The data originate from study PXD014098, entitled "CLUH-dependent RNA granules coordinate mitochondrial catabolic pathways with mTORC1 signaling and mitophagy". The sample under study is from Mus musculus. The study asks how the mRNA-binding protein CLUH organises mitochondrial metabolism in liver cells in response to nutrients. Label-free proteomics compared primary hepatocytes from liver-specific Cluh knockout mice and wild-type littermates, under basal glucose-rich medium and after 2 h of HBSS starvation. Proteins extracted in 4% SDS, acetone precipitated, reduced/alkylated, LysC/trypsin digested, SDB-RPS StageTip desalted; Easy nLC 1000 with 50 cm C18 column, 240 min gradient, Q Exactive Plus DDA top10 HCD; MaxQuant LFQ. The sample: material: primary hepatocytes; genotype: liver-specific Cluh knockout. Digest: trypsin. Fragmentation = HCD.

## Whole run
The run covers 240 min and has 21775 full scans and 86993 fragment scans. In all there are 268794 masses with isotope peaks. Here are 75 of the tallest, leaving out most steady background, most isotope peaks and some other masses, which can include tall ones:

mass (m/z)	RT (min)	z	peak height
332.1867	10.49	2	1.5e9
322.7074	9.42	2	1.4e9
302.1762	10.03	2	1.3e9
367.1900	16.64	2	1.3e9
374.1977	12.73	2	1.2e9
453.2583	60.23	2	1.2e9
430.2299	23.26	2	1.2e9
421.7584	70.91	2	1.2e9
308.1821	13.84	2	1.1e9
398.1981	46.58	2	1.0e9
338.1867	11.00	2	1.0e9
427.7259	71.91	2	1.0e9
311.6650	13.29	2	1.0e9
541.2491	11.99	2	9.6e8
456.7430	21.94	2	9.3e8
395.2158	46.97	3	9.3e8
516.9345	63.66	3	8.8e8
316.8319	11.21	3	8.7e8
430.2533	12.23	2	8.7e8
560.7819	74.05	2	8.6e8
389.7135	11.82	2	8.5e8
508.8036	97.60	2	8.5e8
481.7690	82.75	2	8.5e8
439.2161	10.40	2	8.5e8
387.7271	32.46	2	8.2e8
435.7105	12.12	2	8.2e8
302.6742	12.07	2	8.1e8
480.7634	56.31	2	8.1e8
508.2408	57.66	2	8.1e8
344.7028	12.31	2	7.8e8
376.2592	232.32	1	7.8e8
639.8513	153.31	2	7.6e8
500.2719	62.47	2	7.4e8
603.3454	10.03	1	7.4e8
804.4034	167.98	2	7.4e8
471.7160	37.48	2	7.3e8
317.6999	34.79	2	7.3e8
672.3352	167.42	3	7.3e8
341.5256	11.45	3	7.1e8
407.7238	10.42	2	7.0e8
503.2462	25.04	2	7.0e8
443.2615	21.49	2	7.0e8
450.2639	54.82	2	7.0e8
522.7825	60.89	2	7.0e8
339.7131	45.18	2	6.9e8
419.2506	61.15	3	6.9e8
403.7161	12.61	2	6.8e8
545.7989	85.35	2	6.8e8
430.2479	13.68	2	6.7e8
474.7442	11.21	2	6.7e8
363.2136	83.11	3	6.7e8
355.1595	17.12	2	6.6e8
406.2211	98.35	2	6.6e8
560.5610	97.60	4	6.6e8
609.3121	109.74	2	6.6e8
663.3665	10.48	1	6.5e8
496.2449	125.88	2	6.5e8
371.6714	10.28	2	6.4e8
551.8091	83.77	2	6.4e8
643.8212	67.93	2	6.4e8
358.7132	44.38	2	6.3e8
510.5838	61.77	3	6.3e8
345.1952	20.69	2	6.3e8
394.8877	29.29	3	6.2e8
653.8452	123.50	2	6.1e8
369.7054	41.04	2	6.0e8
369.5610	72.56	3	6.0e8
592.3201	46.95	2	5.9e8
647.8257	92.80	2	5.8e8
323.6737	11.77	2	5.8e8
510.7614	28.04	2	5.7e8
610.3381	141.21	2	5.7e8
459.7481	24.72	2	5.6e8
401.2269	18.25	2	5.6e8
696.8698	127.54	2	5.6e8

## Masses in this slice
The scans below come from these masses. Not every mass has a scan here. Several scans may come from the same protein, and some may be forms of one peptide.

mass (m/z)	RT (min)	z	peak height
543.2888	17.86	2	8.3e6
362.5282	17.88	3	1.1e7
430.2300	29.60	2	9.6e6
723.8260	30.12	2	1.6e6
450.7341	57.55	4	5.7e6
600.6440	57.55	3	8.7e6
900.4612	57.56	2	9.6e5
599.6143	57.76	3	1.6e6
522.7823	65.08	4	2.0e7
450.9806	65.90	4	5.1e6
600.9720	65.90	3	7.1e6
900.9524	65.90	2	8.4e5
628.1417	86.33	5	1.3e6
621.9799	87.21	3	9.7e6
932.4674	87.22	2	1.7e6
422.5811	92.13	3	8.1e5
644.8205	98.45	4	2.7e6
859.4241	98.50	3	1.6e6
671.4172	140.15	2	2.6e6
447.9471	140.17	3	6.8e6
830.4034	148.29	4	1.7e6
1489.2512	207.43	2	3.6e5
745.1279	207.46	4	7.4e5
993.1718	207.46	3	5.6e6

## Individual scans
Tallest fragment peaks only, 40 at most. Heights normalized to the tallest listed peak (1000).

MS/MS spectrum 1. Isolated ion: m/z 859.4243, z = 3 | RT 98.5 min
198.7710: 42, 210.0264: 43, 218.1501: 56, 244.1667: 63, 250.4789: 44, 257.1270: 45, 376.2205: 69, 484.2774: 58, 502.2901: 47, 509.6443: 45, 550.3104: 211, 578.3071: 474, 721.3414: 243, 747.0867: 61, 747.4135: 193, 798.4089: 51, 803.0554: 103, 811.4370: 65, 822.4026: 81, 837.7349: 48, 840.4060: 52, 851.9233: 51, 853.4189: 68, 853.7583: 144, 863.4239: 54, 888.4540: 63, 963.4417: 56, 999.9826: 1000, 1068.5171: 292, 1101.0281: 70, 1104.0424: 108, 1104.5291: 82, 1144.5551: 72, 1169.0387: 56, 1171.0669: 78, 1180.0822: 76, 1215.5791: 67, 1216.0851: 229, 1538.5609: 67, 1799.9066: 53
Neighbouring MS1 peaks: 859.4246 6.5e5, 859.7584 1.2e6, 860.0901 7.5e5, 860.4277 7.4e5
Ions assigned:
mz,ion
218.1501,y2
257.1270,int GAQ
376.2205,y4
550.3104,a6
578.3071,b6
721.3414,y12^2+
853.4189,precursor-H2O^3+
853.7583,precursor-NH3^3+
999.9826,y17^2+
1068.5171,y18^2+
1101.0281,b19^2+
1104.0424,y19^2+
1144.5551,b20^2+
1171.0669,b21-H2O^2+
1180.0822,b21^2+
1215.5791,b22^2+
Candidates:
#1 LGAQAHPFVVDC(cam)SQREEIYSAAK - high, 90%
From: Estradiol 17-beta-dehydrogenase 11 (Hsd17b11, Q9EQ06)

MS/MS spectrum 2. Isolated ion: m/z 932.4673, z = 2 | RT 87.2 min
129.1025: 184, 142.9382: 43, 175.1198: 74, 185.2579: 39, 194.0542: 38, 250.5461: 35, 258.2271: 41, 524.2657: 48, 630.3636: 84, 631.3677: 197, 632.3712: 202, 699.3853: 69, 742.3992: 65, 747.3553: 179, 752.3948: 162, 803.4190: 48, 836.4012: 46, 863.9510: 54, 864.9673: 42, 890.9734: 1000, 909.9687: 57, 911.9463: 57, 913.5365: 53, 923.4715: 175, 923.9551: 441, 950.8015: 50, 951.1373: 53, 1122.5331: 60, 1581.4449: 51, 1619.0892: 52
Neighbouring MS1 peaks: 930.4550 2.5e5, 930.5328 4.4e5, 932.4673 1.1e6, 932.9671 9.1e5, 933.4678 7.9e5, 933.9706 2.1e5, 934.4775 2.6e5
Ions assigned:
mz,ion
175.1198,y1
524.2657,y3
742.3992,b6
747.3553,y11^2+
836.4012,b13-H2O^2+
923.9551,precursor-NH3^2+
1122.5331,y8
Candidates:
#1 KLEELEPESREYWR - high, 90%
From: Large ribosomal subunit protein mL54 (Mrpl54, Q9CPW3)

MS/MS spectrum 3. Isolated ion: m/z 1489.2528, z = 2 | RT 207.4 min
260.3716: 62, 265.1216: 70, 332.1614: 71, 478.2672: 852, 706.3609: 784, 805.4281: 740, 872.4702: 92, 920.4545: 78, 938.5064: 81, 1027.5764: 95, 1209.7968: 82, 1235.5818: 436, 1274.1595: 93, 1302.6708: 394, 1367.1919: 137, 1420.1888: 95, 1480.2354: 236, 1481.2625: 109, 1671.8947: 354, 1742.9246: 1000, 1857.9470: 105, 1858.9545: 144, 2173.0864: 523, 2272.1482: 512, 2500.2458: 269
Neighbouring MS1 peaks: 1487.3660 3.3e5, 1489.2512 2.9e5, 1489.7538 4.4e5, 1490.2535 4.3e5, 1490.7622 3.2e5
Ions assigned:
mz,ion
332.1614,int PYA
478.2672,y4
706.3609,y6
805.4281,y7
920.4545,y8
1235.5818,b11
1274.1595,y24^2+
1302.6708,y25^2+
1367.1919,y26^2+
1480.2354,precursor-H2O^2+
1671.8947,y16
1742.9246,y17
1857.9470,y18
1858.9545,y18 iso1
2173.0864,b21
2272.1482,b22
2500.2458,b24
Candidates:
#1 IMEGPAFNFLDAPAVRVTGADVPMPYAK - high, 90%
From: Pyruvate dehydrogenase E1 component subunit beta, mitochondrial (Pdhb, Q9D051)

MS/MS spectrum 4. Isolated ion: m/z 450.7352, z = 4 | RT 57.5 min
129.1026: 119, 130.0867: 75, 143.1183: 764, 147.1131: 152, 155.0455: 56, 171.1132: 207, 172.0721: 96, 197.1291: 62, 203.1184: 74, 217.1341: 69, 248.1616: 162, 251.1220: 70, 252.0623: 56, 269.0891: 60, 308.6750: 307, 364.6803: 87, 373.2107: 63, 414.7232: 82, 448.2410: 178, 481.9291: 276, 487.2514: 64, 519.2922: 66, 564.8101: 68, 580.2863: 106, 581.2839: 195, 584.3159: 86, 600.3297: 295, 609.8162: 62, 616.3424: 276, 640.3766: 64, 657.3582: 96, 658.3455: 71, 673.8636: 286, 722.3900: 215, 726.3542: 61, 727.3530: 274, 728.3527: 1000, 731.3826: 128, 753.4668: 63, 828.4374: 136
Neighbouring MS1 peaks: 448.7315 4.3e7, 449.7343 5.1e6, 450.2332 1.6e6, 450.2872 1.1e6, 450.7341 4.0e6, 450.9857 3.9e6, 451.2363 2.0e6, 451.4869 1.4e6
Ions assigned:
mz,ion
129.1026,y1-H2O
130.0867,y1-NH3
147.1131,y1
155.0455,b2-NH3
172.0721,b2
269.0891,b3-NH3
308.6750,y5^2+
481.9291,y12^3+
519.2922,y4
564.8101,y9^2+
600.3297,y10^2+
616.3424,y5
673.8636,y11^2+
722.3900,y12^2+
Candidates:
#1 NGNAPFAQRIDPSREK - very high, 99%
From: Cytochrome c oxidase assembly factor 3 homolog, mitochondrial (Coa3, Q9D2R6)

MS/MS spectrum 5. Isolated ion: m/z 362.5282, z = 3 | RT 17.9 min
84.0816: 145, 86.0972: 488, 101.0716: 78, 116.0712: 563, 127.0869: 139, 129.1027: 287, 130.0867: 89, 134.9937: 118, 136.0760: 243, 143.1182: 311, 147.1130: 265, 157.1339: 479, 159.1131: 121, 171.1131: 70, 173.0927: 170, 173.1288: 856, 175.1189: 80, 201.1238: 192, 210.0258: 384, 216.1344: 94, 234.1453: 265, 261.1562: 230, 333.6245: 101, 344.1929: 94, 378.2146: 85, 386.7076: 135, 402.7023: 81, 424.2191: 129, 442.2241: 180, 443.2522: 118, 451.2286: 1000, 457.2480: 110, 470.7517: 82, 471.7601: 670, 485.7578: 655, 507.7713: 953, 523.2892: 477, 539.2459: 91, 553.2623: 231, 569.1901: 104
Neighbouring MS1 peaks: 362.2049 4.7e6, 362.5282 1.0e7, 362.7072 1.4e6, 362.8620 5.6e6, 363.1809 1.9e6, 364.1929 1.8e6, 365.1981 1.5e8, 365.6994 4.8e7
Ions assigned:
mz,ion
86.0972,Imm-L/I
116.0712,y1
157.1339,a2
173.0927,y2
378.2146,b6^2+
386.7076,y7^2+
442.2241,y8-H2O^2+
451.2286,y8^2+
457.2480,b8^2+
485.7578,b9^2+
507.7713,y9^2+
Candidates:
#1 ALERERASGP - very high, 99%
From: Cytochrome c oxidase assembly factor 3 homolog, mitochondrial (Coa3, Q9D2R6)

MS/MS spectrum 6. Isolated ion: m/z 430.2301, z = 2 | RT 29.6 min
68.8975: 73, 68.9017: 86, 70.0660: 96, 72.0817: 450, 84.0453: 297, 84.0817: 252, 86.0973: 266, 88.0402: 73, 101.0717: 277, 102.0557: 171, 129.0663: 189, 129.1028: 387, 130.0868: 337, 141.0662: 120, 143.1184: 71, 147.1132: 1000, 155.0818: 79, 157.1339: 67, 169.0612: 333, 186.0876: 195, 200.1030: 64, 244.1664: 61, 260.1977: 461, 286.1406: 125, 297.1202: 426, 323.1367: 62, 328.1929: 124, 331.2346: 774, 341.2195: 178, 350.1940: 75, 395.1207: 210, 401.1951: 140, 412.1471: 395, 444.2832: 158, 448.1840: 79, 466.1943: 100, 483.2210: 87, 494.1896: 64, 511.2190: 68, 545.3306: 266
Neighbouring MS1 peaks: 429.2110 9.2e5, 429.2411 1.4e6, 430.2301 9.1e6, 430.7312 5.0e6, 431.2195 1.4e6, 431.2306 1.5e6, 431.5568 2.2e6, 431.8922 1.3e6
Ions assigned:
mz,ion
72.0817,Imm-V
84.0453,Imm-E-H2O
84.0817,Imm-K-NH3
86.0973,Imm-L/I
88.0402,Imm-D
101.0717,Imm-Q
102.0557,a1
129.1028,y1-H2O
130.0868,y1-NH3
147.1132,y1
169.0612,b2-H2O
186.0876,int GQ
260.1977,y2
286.1406,int DVA
297.1202,b3-H2O
328.1929,y6-H2O^2+
331.2346,y3
412.1471,b4-H2O
511.2190,b5-H2O
545.3306,y5
Candidates:
#1 EGQDVALK - high, 95%
From: Large ribosomal subunit protein mL54 (Mrpl54, Q9CPW3)

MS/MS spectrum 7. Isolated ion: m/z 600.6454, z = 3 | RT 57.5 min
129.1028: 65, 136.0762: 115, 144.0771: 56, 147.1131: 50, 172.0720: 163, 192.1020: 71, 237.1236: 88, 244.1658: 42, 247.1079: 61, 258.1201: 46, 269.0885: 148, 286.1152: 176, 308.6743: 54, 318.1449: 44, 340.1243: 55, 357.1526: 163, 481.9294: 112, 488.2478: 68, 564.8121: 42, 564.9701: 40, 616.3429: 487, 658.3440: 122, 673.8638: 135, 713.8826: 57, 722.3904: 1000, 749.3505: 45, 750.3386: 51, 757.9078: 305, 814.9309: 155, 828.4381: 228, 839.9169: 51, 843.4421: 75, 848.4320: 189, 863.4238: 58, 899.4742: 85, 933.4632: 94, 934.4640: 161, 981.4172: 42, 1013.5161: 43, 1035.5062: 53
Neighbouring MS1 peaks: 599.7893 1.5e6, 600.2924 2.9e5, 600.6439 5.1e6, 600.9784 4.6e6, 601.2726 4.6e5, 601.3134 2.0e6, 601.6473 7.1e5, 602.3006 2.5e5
The same neutral mass as scan 4, at another charge and at about the same time. Recurring here: scan 4's b2, y1, y5, y5^2+, y9^2+, y11^2+ and y12^2+.
Ions assigned:
mz,ion
129.1028,y1-H2O
144.0771,a2
147.1131,y1
172.0720,b2
258.1201,a3
269.0885,b3-NH3
286.1152,b3
308.6743,y5^2+
340.1243,b4-NH3
357.1526,b4
564.8121,y9^2+
616.3429,y5
673.8638,y11^2+
713.8826,y12-NH3^2+
722.3904,y12^2+
757.9078,y13^2+
814.9309,y14^2+
843.4421,y15^2+
Candidates:
#1 NGNAPFAQRIDPSREK - very high, 99%
From: Cytochrome c oxidase assembly factor 3 homolog, mitochondrial (Coa3, Q9D2R6)

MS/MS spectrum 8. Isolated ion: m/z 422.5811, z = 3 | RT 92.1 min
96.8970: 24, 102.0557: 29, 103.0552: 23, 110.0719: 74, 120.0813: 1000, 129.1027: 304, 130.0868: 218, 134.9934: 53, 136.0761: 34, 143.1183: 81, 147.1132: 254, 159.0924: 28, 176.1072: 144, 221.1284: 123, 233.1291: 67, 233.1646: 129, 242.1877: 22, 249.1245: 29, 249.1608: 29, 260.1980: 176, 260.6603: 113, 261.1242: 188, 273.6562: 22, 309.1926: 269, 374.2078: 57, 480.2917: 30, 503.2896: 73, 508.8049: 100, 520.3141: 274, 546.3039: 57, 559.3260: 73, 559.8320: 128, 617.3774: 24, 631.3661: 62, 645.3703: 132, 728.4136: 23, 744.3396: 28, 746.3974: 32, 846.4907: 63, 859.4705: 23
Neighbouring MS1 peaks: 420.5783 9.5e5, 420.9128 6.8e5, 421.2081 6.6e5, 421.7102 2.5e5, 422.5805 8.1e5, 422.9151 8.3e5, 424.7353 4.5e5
Ions assigned:
mz,ion
102.0557,Imm-E
120.0813,Imm-F
129.1027,y1-H2O
130.0868,y1-NH3
136.0761,Imm-Y
147.1132,y1
233.1291,int PY-CO
233.1646,a2
242.1877,y2-H2O
260.1980,y2
260.6603,y4^2+
261.1242,int PY
273.6562,b4^2+
374.2078,int PYI
503.2896,y8^2+
520.3141,y4
546.3039,b4
559.8320,y9^2+
617.3774,a5
645.3703,b5
728.4136,b6-H2O
Candidates:
#1 FIREVTPYIK - very high, 99%
From: Beta-2-syntrophin (Sntb2, Q61235)

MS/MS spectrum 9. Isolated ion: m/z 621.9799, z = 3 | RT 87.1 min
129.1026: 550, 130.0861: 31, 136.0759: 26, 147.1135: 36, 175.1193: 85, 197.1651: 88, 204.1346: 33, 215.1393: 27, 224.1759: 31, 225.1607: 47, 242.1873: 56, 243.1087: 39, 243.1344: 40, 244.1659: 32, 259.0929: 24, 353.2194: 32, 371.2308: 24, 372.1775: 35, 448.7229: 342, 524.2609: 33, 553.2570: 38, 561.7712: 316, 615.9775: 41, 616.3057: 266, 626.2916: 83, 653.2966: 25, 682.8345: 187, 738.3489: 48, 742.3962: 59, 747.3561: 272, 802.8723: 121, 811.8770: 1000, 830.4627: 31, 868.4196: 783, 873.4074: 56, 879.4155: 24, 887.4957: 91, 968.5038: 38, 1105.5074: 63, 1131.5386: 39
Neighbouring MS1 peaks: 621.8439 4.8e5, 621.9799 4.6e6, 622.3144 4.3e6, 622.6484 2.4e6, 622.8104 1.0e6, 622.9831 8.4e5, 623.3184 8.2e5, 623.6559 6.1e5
The same neutral mass as scan 2, at another charge and at about the same time. Shared peaks include that scan's b6, y1, y3 and y11^2+.
Ions assigned:
mz,ion
136.0759,Imm-Y
175.1193,y1
215.1393,int LE-CO
224.1759,b2-H2O
225.1607,b2-NH3
242.1873,b2
243.1344,int LE
259.0929,int EE
353.2194,b3-H2O
371.2308,b3
372.1775,int LEE
448.7229,y6^2+
524.2609,y3
553.2570,y8-NH3^2+
561.7712,y8^2+
615.9775,precursor-H2O^3+
616.3057,precursor-NH3^3+
626.2916,y9^2+
682.8345,y10^2+
738.3489,y11-H2O^2+
742.3962,b6
747.3561,y11^2+
802.8723,y12-H2O^2+
811.8770,y12^2+
868.4196,y13^2+
879.4155,y6-NH3
968.5038,b8
1105.5074,y8-NH3
Candidates:
#1 KLEELEPESREYWR - very high, 99%
From: Large ribosomal subunit protein mL54 (Mrpl54, Q9CPW3)

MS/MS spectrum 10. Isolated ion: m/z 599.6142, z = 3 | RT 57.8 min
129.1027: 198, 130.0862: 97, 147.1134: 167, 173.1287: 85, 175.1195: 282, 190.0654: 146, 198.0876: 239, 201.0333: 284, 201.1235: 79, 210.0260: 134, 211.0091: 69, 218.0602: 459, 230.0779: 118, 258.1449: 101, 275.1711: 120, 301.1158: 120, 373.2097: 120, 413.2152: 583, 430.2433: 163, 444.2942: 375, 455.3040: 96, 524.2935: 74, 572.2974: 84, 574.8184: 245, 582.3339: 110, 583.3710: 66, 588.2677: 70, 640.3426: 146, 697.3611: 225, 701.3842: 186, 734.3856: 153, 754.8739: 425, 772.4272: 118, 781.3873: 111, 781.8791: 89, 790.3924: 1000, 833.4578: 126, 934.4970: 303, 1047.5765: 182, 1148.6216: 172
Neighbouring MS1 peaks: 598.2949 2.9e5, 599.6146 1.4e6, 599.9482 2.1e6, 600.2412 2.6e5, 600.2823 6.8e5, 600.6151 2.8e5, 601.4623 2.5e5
Ions assigned:
mz,ion
129.1027,y1-H2O
130.0862,y1-NH3
147.1134,y1
173.1287,int TV-CO
190.0654,a2
201.1235,int TV
218.0602,b2
230.0779,int DN
258.1449,y2-NH3
275.1711,y2
301.1158,int ADN
430.2433,int VSRS
524.2935,y9^2+
574.8184,y10^2+
640.3426,y11^2+
697.3611,y12^2+
734.3856,y6
754.8739,y13^2+
781.3873,y14-H2O^2+
781.8791,y14-NH3^2+
790.3924,y14^2+
833.4578,y7
934.4970,y8
1047.5765,y9
1148.6216,y10
Candidates:
#1 GC(cam)ADNMTLTVSRSEQK - very high, 99%
From: PDZ and LIM domain protein 1 (Pdlim1, O70400)

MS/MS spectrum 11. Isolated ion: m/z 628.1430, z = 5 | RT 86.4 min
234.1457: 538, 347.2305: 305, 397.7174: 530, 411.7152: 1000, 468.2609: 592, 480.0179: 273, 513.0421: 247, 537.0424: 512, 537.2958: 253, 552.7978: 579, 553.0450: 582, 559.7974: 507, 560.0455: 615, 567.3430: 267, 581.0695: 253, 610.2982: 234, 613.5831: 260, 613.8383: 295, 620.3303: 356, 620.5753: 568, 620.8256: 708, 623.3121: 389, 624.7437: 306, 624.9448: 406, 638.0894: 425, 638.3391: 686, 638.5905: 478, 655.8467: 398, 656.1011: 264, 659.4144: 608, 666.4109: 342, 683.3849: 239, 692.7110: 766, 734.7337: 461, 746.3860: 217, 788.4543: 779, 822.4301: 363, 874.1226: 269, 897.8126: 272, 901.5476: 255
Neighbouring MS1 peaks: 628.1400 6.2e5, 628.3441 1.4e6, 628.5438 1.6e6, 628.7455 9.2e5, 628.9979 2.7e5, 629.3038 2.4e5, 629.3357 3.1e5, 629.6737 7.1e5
Ions assigned:
mz,ion
234.1457,y2
347.2305,y3
411.7152,b7^2+
468.2609,b8^2+
559.7974,b10-NH3^2+
624.7437,precursor-NH3^5+
624.9448,precursor-NH3^5+ iso1
659.4144,y7
692.7110,b19^3+
734.7337,y21^3+
788.4543,y8
822.4301,b7
874.1226,b24^3+
897.8126,b25^3+
901.5476,y9
Candidates:
#1 IERQGTHITVVAHSRPVGHC(cam)LEAAAVLSK - high, 90%
From: Pyruvate dehydrogenase E1 component subunit beta, mitochondrial (Pdhb, Q9D051)

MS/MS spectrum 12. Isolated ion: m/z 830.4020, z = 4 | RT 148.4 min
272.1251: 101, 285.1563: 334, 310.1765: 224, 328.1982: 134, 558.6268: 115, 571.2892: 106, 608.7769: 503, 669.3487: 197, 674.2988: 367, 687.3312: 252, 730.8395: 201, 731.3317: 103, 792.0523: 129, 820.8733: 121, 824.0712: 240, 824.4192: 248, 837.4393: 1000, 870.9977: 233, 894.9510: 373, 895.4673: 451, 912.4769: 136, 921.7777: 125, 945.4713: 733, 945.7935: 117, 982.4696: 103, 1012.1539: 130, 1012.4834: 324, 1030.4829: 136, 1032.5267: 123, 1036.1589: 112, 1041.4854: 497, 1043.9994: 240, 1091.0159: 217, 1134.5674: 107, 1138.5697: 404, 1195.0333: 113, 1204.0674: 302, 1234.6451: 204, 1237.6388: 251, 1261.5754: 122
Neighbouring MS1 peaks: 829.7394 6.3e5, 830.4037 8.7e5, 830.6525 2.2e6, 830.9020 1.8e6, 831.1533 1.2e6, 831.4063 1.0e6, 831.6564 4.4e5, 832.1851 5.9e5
Ions assigned: none
Candidates: no reliable match

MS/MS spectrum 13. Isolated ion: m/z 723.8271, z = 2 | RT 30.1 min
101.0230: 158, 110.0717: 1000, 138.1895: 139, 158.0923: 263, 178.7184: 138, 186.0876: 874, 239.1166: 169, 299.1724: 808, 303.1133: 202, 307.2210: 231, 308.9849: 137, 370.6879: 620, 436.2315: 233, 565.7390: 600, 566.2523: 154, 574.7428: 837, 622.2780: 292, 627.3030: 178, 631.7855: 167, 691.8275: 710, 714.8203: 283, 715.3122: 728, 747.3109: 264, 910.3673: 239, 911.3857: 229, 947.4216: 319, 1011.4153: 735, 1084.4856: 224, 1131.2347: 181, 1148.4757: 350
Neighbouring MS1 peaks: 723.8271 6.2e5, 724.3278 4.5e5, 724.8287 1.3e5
Ions assigned: none
Candidates: no peptide assigned

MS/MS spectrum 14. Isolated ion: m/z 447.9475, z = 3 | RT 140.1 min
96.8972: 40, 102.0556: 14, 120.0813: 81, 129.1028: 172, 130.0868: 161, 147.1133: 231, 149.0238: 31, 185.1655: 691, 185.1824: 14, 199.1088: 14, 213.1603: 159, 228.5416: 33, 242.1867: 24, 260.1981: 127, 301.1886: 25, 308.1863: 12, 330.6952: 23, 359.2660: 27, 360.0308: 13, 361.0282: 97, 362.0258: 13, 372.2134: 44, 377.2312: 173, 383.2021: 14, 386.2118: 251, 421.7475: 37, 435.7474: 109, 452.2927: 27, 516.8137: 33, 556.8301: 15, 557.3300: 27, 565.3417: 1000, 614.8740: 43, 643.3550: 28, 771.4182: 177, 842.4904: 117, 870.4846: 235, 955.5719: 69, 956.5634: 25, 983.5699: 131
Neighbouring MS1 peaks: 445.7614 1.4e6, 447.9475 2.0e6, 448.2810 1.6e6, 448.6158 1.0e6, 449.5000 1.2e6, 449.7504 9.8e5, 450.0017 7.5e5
Ions assigned:
mz,ion
102.0556,Imm-E
120.0813,Imm-F
129.1028,y1-H2O
130.0868,y1-NH3
147.1133,y1
185.1655,a2
213.1603,b2
242.1867,y2-H2O
260.1981,y2
359.2660,y3
377.2312,y9^3+
383.2021,int PER
452.2927,y7^2+
516.8137,y8^2+
556.8301,y9-NH3^2+
565.3417,y9^2+
614.8740,y10^2+
643.3550,int PERFL
771.4182,int PERFLQ
955.5719,a8
983.5699,b8
Candidates:
#1 IVPERFLQVLK - high, 90%
#2 IVPERFQLVLK - very low, 5%
These differ by one swap of neighbours.
From: Estradiol 17-beta-dehydrogenase 11 (Hsd17b11, Q9EQ06)

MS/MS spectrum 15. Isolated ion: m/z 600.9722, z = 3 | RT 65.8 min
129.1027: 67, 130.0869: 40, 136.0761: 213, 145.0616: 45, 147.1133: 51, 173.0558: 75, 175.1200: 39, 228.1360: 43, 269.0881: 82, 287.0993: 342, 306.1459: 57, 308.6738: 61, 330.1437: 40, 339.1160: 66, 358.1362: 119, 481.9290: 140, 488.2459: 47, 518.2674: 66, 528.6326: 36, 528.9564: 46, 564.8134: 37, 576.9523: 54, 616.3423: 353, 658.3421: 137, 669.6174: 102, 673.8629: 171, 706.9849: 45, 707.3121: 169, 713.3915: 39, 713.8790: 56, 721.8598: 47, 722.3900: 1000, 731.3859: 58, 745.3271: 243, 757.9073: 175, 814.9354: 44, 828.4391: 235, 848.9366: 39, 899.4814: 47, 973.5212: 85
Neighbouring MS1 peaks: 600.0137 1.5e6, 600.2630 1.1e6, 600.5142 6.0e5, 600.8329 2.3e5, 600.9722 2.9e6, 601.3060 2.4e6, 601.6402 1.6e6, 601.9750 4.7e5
Compared with scan 7, this peptide measures about 0.98 Da heavier. Shared peaks include scan 7's y1, y5, y5^2+, y9^2+, y11^2+, y12^2+, y13^2+ and y14^2+. Shifted by that mass: that scan's b2 to 173.0558, b3 to 287.0993, b4 to 358.1362.
Ions assigned:
mz,ion
129.1027,y1-H2O
130.0869,y1-NH3
145.0616,a2
147.1133,y1
173.0558,b2
269.0881,b3-H2O
287.0993,b3
308.6738,y5^2+
330.1437,a4
358.1362,b4
564.8134,y9^2+
616.3423,y5
673.8629,y11^2+
713.3915,y12-H2O^2+
713.8790,y12-NH3^2+
722.3900,y12^2+
757.9073,y13^2+
814.9354,y14^2+
Candidates:
#1 N(deam)GNAPFAQRIDPSREK - high, 90%
From: Cytochrome c oxidase assembly factor 3 homolog, mitochondrial (Coa3, Q9D2R6)

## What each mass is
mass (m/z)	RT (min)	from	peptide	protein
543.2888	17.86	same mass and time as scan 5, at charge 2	ALERERASGP	Coa3
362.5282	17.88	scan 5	ALERERASGP	Coa3
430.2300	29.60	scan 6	EGQDVALK	Mrpl54
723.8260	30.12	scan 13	unlabelled	-
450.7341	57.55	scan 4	NGNAPFAQRIDPSREK	Coa3
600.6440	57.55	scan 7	NGNAPFAQRIDPSREK	Coa3
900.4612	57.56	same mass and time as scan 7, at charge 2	NGNAPFAQRIDPSREK	Coa3
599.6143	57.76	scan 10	GC(cam)ADNMTLTVSRSEQK	Pdlim1
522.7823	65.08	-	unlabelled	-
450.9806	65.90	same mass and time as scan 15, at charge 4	N(deam)GNAPFAQRIDPSREK	Coa3
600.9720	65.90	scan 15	N(deam)GNAPFAQRIDPSREK	Coa3
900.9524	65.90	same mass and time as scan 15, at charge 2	N(deam)GNAPFAQRIDPSREK	Coa3
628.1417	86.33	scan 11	IERQGTHITVVAHSRPVGHC(cam)LEAAAVLSK	Pdhb
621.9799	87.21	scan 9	KLEELEPESREYWR	Mrpl54
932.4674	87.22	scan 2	KLEELEPESREYWR	Mrpl54
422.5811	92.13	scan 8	FIREVTPYIK	Sntb2
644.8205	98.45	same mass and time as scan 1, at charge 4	LGAQAHPFVVDC(cam)SQREEIYSAAK	Hsd17b11
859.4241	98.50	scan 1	LGAQAHPFVVDC(cam)SQREEIYSAAK	Hsd17b11
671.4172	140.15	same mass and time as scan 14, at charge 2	IVPERFLQVLK	Hsd17b11
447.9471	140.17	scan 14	IVPERFLQVLK	Hsd17b11
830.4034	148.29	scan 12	unlabelled	-
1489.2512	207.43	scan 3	IMEGPAFNFLDAPAVRVTGADVPMPYAK	Pdhb
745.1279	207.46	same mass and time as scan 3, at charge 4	IMEGPAFNFLDAPAVRVTGADVPMPYAK	Pdhb
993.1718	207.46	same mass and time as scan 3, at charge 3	IMEGPAFNFLDAPAVRVTGADVPMPYAK	Pdhb

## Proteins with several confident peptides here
- Scans 1 and 14: 2 peptides of Estradiol 17-beta-dehydrogenase 11 (Hsd17b11, Q9EQ06). These scans cover residues 83-105 and 272-282 of its 298 residues.
- Scans 2, 6 and 9: 2 peptides of Large ribosomal subunit protein mL54 (Mrpl54, Q9CPW3). These scans cover residues 77-84 and 103-116 of its 135 residues.
- Scans 3 and 11: 2 peptides of Pyruvate dehydrogenase E1 component subunit beta, mitochondrial (Pdhb, Q9D051). These scans cover residues 230-258 and 309-336 of its 359 residues.
- Scans 4, 5, 7 and 15: 2 peptides of Cytochrome c oxidase assembly factor 3 homolog, mitochondrial (Coa3, Q9D2R6). These scans cover residues 14-29 and 99-108 of its 108 residues.